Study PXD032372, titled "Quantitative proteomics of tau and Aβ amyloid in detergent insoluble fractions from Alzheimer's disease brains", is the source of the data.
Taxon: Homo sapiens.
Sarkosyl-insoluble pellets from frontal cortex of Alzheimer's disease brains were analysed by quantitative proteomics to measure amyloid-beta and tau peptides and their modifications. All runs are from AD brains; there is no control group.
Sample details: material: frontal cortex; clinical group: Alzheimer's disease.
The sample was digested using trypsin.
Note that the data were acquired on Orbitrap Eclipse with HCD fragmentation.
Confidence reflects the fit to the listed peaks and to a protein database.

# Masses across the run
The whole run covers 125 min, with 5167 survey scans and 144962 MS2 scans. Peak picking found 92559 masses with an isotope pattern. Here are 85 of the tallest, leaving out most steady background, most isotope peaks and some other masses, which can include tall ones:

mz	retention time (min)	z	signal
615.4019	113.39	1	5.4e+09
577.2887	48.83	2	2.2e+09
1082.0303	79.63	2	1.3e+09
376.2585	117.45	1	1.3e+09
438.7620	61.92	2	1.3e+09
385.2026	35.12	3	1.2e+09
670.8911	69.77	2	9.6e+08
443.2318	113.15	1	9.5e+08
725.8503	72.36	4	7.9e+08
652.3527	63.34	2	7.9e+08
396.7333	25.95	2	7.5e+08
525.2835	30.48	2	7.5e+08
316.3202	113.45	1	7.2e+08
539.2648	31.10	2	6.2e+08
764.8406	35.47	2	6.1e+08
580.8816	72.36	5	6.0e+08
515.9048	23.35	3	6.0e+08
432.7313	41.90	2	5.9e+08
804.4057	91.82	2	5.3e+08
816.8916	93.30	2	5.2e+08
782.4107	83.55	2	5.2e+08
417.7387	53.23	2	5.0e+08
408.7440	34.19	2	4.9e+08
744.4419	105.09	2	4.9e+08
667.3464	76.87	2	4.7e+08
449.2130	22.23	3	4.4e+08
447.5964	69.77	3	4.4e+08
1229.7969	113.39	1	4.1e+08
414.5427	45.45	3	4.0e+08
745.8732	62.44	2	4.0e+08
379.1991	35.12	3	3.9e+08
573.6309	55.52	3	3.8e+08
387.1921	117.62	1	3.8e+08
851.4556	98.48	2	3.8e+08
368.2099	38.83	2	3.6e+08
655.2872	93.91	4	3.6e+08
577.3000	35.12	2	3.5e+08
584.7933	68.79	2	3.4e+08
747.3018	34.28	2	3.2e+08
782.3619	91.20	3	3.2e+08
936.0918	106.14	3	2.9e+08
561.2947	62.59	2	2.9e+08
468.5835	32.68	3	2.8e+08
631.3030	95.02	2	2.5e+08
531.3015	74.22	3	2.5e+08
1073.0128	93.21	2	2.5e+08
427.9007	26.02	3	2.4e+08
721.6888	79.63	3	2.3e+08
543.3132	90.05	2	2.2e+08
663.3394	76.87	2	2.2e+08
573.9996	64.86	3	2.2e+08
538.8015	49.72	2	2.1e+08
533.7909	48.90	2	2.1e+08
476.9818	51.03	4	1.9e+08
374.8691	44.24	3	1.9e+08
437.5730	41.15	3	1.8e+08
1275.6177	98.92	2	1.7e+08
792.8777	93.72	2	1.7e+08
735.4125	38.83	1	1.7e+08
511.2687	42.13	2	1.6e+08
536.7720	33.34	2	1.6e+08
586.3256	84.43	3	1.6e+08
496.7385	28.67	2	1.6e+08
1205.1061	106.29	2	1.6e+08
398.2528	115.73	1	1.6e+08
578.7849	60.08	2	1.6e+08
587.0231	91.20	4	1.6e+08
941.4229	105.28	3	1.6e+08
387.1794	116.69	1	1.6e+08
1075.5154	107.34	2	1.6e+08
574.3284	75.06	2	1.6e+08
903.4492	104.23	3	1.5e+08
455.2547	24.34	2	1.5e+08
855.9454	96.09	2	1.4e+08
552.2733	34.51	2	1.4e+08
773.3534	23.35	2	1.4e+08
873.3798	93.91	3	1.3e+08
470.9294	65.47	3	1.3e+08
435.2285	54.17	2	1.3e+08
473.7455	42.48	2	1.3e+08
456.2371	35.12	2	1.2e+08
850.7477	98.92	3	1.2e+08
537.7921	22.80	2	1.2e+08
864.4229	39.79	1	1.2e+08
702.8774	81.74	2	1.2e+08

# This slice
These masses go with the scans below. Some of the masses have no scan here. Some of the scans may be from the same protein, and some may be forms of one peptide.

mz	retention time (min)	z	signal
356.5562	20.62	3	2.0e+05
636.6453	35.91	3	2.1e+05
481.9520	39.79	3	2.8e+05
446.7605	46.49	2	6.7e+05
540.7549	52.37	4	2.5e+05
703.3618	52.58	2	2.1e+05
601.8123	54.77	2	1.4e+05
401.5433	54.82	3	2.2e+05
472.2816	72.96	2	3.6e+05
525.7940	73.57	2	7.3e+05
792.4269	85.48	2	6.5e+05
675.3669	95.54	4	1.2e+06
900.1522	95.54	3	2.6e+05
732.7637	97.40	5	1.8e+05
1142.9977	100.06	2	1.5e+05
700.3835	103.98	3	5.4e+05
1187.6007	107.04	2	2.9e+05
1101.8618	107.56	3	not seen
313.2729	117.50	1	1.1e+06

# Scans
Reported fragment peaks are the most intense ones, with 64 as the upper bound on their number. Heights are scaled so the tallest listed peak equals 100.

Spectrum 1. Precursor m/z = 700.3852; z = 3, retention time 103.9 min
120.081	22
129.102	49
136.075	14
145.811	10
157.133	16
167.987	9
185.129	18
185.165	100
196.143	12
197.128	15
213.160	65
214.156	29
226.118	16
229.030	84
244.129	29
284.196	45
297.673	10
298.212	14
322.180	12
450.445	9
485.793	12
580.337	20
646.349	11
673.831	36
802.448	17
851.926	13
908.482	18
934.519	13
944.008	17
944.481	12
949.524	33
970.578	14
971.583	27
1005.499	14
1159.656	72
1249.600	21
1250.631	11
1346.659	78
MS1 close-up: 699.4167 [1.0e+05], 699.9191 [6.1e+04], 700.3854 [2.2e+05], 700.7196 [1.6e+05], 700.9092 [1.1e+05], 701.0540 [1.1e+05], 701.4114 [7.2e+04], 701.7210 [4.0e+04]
Fragment annotation: 1005.499 [y8]; 1249.600 [y10]; 1346.659 [y11]; 673.831 [y11^2+]; 851.926 [y14^2+]; 908.482 [y15^2+]; 944.008 [y16^2+]; 213.160 [b2]; 284.196 [b3]; 185.165 [a2]; 157.133 [LA-28 internal]; 185.129 [LA internal]; 244.129 [DK internal]; 298.212 [LAL internal]; 120.081 [F immonium]
Peptide candidates: {"VLALLDKPPFLTQLHSC(cam)F": "good, 90%"}

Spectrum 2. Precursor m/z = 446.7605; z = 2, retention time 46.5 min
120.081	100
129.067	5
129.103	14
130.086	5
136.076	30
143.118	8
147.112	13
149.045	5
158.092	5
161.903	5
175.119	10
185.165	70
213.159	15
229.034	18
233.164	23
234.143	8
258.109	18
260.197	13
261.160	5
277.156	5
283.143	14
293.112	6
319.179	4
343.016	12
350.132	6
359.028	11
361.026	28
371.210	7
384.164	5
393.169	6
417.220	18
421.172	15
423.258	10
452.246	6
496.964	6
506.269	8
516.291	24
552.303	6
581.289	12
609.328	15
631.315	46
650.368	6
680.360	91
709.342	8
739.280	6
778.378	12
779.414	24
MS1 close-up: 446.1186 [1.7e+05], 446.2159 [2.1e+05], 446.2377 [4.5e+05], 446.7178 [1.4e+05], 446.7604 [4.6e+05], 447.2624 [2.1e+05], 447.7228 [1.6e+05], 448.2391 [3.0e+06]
Fragment annotation: 147.112 [y1]; 260.197 [y2]; 423.258 [y3]; 552.303 [y4]; 609.328 [y5]; 680.360 [y6]; 213.159 [b2]; 129.103 [y1-18]; 130.086 [y1-17]; 452.246 [b5-18]; 185.165 [a2]; 258.109 [AGE internal]; 350.132 [GEY internal]; 421.172 [AGEY internal]; 136.076 [Y immonium]
Peptide candidates: {"LVAGEYLK": "firm, 99%"}
Likely also present: LFDVGGQR, charge 2, m/z 446.24; its peaks: 175.119 [y1]; 261.160 [b2]; 417.220 [y4]; 516.291 [y5]; 631.315 [y6]; 778.378 [y7]

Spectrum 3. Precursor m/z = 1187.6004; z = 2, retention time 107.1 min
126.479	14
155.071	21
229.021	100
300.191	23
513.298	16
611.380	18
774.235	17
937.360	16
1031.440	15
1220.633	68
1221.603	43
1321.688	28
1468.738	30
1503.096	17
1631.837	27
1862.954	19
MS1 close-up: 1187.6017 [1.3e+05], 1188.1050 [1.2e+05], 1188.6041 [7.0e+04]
Fragment annotation: 1220.633 [y11]; 1321.688 [y12]; 1468.738 [y13]; 1631.837 [y14]; 300.191 [b3]; 513.298 [b6]
Peptide candidates: {"SVLAAATEYFTPLLSGQFSESR": "good, 90%"}

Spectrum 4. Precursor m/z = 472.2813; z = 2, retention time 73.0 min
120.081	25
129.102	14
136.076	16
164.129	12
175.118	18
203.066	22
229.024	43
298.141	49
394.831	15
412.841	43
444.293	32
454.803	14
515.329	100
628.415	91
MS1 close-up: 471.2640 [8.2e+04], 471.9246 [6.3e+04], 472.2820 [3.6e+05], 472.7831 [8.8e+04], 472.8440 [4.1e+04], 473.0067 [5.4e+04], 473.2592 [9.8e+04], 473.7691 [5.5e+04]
Fragment annotation: 175.118 [y1]; 444.293 [y4]; 515.329 [y5]; 628.415 [y6]; 203.066 [b2]; 298.141 [b3-18]
Peptide candidates: {"DSLIAGVIR": "firm, 99%"}

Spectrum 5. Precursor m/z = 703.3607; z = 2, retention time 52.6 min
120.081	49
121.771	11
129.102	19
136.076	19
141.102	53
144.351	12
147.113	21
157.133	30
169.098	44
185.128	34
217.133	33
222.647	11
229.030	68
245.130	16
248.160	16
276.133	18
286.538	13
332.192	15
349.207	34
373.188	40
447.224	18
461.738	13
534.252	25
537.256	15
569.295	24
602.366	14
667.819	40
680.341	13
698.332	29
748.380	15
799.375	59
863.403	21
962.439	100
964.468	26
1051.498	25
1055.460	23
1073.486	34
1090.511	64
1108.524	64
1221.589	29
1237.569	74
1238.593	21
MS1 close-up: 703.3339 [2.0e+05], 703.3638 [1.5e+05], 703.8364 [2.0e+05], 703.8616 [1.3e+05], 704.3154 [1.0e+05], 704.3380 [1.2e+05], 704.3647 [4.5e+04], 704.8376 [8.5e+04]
Fragment annotation: 147.113 [y1]; 332.192 [y3]; 447.224 [y4]; 534.252 [y5]; 748.380 [y7]; 863.403 [y8]; 964.468 [y9]; 1051.498 [y10]; 1108.524 [y11]; 1221.589 [y12]; 185.128 [b2]; 129.102 [y1-18]; 1090.511 [y11-18]; 157.133 [a2]
Peptide candidates: {"LALGSTDTLSN(deam)GQK": "firm, 98%"}

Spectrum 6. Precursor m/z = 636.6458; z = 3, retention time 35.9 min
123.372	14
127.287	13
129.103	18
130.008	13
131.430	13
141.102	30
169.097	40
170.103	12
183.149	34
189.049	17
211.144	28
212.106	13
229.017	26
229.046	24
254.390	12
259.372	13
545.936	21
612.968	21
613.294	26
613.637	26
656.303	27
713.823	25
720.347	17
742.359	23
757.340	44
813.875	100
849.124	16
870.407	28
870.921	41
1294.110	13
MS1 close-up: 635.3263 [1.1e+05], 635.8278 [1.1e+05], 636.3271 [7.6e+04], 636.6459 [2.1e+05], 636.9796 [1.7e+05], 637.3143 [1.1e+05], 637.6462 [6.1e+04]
Fragment annotation: nothing assigned
Peptide candidates: no reliable match

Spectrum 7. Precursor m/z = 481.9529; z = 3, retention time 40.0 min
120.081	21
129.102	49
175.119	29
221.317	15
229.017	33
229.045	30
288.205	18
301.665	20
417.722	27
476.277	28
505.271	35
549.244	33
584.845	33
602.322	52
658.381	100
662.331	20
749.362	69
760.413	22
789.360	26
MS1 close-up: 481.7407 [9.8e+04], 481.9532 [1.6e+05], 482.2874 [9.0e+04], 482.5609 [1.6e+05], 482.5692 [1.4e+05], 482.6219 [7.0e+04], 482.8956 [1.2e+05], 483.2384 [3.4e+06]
Fragment annotation: 175.119 [y1]; 505.271 [y5]; 602.322 [y6]; 301.665 [y6^2+]; 658.381 [y12^2+]; 584.845 [b11^2+]; 476.277 [parent-17^3+]; 120.081 [F immonium]
Peptide candidates: {"KFSRPLLPSAATR": "good, 90%"}

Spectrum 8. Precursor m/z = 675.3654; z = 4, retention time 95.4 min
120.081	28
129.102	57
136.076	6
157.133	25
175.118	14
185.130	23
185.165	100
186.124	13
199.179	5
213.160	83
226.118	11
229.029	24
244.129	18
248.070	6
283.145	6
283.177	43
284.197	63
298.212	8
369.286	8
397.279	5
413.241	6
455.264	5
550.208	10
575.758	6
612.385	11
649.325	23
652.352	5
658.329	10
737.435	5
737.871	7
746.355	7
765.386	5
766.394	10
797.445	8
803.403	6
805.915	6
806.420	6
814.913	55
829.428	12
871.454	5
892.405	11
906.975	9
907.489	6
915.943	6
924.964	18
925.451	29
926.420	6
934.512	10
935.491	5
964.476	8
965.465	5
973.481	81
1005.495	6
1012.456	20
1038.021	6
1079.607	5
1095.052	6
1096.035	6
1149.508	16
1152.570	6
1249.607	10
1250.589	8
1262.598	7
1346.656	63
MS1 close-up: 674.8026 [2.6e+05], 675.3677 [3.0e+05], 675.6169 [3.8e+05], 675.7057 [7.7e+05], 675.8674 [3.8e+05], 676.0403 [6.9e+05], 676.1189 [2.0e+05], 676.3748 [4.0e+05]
Relative to scan 1, the neutral mass is about 599.30 Da heavier. Recurring here: that scan's b2 and b3. Shifted by that mass, divided by the ion's charge: that scan's y11^2+ to 973.481 (y16^2+ here).
Fragment annotation: 175.118 [y1]; 765.386 [y6]; 1012.456 [y8]; 1149.508 [y9]; 1262.598 [y10]; 746.355 [y12^2+]; 924.964 [y15^2+]; 973.481 [y16^2+]; 649.325 [y16^3+]; 1095.052 [y18^2+]; 829.428 [y21^3+]; 213.160 [b2]; 284.197 [b3]; 397.279 [b4]; 915.943 [y15-18^2+]; 964.476 [y16-18^2+]; 185.165 [a2]; 369.286 [a4]; 157.133 [LA-28 internal]; 185.130 [LA internal]; 244.129 [DK internal]; 248.070 [SC(cam) internal]; 298.212 [LAL internal]; 413.241 [ALLD internal]; 455.264 [PPFL internal]; 120.081 [F immonium]
Peptide candidates: {"VLALLDKPPFLTQLHSC(cam)FQTVDR": "firm, 99%"}

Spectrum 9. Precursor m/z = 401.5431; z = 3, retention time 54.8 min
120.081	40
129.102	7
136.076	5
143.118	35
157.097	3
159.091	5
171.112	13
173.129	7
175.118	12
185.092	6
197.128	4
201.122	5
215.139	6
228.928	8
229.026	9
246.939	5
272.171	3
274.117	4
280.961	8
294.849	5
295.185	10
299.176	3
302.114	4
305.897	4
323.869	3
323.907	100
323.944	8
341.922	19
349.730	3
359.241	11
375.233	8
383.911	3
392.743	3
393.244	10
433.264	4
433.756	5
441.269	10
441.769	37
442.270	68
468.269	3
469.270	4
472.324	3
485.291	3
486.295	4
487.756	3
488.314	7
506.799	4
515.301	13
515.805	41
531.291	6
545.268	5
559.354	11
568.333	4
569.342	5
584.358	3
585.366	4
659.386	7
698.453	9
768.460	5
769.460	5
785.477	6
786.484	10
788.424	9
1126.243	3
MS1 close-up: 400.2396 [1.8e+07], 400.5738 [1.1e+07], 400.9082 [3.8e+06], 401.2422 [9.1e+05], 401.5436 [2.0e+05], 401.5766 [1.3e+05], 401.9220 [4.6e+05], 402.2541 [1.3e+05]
Fragment annotation: 175.118 [y1]; 531.291 [y4]; 659.386 [y5]; 788.424 [y6]; 487.756 [y7^2+]; 545.268 [y8^2+]; 201.122 [a2]; 159.091 [W immonium]
Peptide candidates: {"IDWEKLENR": "good, 90%"}

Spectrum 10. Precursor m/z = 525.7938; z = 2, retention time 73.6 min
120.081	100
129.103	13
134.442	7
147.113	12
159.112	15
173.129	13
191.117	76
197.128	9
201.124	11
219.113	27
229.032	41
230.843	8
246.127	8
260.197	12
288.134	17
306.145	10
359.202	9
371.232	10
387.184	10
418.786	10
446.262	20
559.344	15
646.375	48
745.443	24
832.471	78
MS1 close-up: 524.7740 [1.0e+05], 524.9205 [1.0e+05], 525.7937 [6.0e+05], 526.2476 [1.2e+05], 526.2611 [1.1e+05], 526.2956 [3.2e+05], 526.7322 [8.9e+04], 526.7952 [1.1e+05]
Fragment annotation: 147.113 [y1]; 260.197 [y2]; 446.262 [y4]; 559.344 [y5]; 646.375 [y6]; 745.443 [y7]; 832.471 [y8]; 219.113 [b2]; 306.145 [b3]; 129.103 [y1-18]; 371.232 [y3-18]; 288.134 [b3-18]; 191.117 [a2]; 173.129 [SL-28 internal]; 201.124 [SL internal]; 387.184 [SLGE internal]; 120.081 [F immonium]
Peptide candidates: {"AFSVSLGELK": "firm, 99%"}

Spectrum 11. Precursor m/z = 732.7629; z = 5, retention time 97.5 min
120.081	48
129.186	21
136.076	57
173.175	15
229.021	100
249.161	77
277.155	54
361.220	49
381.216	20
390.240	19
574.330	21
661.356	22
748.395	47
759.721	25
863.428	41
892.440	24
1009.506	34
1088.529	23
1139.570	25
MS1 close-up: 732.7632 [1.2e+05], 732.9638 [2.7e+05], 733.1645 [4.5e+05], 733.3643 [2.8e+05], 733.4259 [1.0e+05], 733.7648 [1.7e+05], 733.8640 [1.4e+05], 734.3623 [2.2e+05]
Fragment annotation: 361.220 [y3]; 574.330 [y5]; 661.356 [y6]; 748.395 [y7]; 863.428 [y8]; 892.440 [y24^3+]; 277.155 [b2]; 390.240 [b3]; 249.161 [a2]; 120.081 [F immonium]; 136.076 [Y immonium]
Peptide candidates: {"LYLVFPHDSSALSNSFHHLQLFDQDSSNVVSR": "good, 90%"}

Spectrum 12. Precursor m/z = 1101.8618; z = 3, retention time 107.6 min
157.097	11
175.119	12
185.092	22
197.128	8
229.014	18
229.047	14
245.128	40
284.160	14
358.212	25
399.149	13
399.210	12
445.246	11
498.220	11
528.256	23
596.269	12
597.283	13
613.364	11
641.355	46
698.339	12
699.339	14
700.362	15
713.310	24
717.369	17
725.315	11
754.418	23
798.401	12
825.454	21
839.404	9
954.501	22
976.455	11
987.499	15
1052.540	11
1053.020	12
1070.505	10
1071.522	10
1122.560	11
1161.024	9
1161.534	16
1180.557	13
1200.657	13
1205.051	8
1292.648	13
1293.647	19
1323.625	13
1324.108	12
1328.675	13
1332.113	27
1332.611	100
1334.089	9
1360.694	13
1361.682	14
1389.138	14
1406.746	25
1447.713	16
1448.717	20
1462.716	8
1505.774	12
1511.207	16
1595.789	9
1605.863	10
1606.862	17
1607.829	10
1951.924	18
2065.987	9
Fragment annotation: 175.119 [y1]; 399.210 [y3]; 528.256 [y4]; 754.418 [y6]; 825.454 [y7]; 954.501 [y8]; 1200.657 [y10]; 1360.694 [y11]; 1447.713 [y12]; 1161.024 [y21^2+]; 1332.113 [y25^2+]; 185.092 [b2]; 284.160 [b3]; 641.355 [b6]; 157.097 [a2]; 358.212 [PFL internal]; 1161.534 [y21^2+ 13C]; 1448.717 [y12 13C]
Peptide candidates: {"SPVPFLPGTSPSADGPDSFSC(cam)VFEAILESHR": "good, 90%"}
Likely also present: VPEGDVTVILNNLLEGYDNK, charge 2, m/z 1101.57; its peaks: 197.128 [b2]; 498.220 [b5]; 596.269 [y5]; 698.339 [b7]; 725.315 [y6]; 1292.648 [y11]; 1606.862 [b15]

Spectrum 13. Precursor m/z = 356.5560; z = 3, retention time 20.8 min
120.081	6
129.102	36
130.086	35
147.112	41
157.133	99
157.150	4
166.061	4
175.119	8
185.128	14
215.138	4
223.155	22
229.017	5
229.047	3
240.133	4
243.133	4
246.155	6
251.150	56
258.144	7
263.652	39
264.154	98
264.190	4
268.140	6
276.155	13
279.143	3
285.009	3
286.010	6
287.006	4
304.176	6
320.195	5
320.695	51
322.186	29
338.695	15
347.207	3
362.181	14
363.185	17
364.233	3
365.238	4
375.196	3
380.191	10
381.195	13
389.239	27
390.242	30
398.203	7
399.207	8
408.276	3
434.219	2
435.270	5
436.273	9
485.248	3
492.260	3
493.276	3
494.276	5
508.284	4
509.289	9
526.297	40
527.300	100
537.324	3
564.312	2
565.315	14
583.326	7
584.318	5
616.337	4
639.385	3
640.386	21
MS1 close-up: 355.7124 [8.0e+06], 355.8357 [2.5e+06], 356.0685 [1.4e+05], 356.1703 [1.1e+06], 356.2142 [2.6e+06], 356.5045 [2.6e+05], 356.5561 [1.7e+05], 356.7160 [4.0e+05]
Fragment annotation: nothing assigned
Peptide candidates: none found

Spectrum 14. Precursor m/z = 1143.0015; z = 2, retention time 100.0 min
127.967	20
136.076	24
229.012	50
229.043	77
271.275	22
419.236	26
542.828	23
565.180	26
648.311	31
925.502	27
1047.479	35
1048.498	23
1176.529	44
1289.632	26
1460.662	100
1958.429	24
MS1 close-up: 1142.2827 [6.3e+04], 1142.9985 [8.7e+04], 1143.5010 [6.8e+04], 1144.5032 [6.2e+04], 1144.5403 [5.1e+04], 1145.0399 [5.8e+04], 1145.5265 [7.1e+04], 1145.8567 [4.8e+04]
Fragment annotation: 419.236 [y3]; 648.311 [y6]; 1047.479 [y10]; 1176.529 [y11]; 1289.632 [y12]; 1460.662 [y14]; 565.180 [b5]
Peptide candidates: {"MTC(cam)GDFIGNLEGLNDGGDFPR": "good, 90%"}

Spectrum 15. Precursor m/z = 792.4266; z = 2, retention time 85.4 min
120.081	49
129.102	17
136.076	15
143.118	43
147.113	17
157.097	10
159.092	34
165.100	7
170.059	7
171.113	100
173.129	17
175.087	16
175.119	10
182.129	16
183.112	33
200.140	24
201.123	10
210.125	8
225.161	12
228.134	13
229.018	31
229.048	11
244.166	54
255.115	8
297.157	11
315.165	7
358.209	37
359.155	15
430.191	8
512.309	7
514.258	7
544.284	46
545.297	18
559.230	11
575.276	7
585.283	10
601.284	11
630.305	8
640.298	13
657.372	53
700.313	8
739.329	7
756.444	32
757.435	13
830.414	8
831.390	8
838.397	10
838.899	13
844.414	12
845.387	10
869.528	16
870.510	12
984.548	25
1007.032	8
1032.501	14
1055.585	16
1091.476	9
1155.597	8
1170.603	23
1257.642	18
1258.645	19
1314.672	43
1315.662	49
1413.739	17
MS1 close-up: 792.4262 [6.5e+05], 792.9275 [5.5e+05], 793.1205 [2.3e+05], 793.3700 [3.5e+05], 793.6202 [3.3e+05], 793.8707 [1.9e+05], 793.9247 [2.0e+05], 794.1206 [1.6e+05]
Fragment annotation: 147.113 [y1]; 244.166 [y2]; 358.209 [y3]; 544.284 [y4]; 657.372 [y5]; 756.444 [y6]; 869.528 [y7]; 984.548 [y8]; 1055.585 [y9]; 1170.603 [y10]; 1257.642 [y11]; 1314.672 [y12]; 1413.739 [y13]; 171.113 [b2]; 129.102 [y1-18]; 143.118 [a2]; 157.097 [VG internal]; 228.134 [AVG internal]; 315.165 [AVGS internal]; 359.155 [VGSD internal]; 159.092 [W immonium]; 1258.645 [y11 13C]
Peptide candidates: {"VAVGSDADLVIWNPK": "firm, 99%"}

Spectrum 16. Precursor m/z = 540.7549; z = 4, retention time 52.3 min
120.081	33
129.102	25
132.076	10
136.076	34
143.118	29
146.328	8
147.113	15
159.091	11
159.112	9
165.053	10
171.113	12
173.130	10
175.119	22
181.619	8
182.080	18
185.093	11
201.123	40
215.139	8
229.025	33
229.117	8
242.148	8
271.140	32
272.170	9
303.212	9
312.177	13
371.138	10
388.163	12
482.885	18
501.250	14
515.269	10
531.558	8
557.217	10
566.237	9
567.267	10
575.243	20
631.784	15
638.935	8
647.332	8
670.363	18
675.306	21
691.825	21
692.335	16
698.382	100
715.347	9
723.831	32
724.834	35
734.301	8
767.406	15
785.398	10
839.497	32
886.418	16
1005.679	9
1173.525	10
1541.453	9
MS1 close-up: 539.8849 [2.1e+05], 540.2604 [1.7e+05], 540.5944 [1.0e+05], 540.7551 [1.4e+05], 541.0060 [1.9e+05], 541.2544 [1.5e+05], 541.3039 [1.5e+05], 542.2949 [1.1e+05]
Fragment annotation: 175.119 [y1]; 303.212 [y2]; 670.363 [y5]; 785.398 [y6]; 575.243 [y9^2+]; 631.784 [y10^2+]; 675.306 [y11^2+]; 723.831 [y12^2+]; 482.885 [y12^3+]; 388.163 [b3]; 501.250 [b4]; 566.237 [y9-18^2+]; 691.825 [y12-64^2+]; 371.138 [b3-17]
Peptide candidates: {"QC(cam)VINVPSLC(cam)GM(ox)DHTEKR": "firm, 99%"}

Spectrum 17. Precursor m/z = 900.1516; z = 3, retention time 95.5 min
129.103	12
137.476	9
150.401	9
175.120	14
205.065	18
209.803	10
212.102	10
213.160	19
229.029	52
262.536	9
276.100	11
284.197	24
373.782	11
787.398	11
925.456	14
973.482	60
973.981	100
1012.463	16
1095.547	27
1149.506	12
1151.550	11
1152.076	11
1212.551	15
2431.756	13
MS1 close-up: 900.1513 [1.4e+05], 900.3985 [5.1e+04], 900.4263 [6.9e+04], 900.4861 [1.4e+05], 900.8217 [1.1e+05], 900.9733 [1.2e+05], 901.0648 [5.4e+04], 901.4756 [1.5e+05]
The same neutral mass as scan 8, in a different charge state and at about the same time. The peaks in common include that scan's b2, b3, y1, y8, y9 and y16^2+.
Fragment annotation: 175.120 [y1]; 1012.463 [y8]; 1149.506 [y9]; 973.482 [y16^2+]; 213.160 [b2]; 284.197 [b3]; 973.981 [y16^2+ 13C]
Peptide candidates: {"VLALLDKPPFLTQLHSC(cam)FQTVDR": "good, 90%"}

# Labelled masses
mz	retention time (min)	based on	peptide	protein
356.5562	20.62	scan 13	unlabelled	-
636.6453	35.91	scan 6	unlabelled	-
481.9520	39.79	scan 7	KFSRPLLPSAATR	PSD
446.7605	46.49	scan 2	LVAGEYLK	PSD
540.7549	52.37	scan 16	QC(cam)VINVPSLC(cam)GM(ox)DHTEKR	PRKCA
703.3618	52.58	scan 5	LALGSTDTLSN(deam)GQK	PSD
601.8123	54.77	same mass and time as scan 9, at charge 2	IDWEKLENR	PRKCA
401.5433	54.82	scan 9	IDWEKLENR	PRKCA
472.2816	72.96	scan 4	DSLIAGVIR	TBC1D17
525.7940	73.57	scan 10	AFSVSLGELK	TBC1D17
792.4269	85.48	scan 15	VAVGSDADLVIWNPK	DPYSL4
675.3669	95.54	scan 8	VLALLDKPPFLTQLHSC(cam)FQTVDR	PRKCA
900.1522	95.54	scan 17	VLALLDKPPFLTQLHSC(cam)FQTVDR	PRKCA
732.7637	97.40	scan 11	LYLVFPHDSSALSNSFHHLQLFDQDSSNVVSR	TBC1D17
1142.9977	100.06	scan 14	MTC(cam)GDFIGNLEGLNDGGDFPR	PSD
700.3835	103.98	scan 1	VLALLDKPPFLTQLHSC(cam)F	PRKCA
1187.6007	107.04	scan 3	SVLAAATEYFTPLLSGQFSESR	KLHL11
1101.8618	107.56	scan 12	SPVPFLPGTSPSADGPDSFSC(cam)VFEAILESHR	PSD
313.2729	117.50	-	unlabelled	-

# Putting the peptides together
- Scans 1, 8, 9, 16 and 17: 4 peptides of Protein kinase C alpha type (PRKCA, P17252). These scans cover residues 142-159, 390-412 and 600-608 of its 672 residues.
- Scans 2, 5, 7, 12 and 14: 5 peptides of PH and SEC7 domain-containing protein 1 (PSD, A5PKW4). These scans cover residues 384-414, 539-552, 589-596, 673-693 and 885-897 of its 1024 residues.
- Scans 4, 10 and 11: 3 peptides of TBC1 domain family member 17 (TBC1D17, Q9HA65). These scans cover residues 28-36, 118-127 and 183-214 of its 648 residues.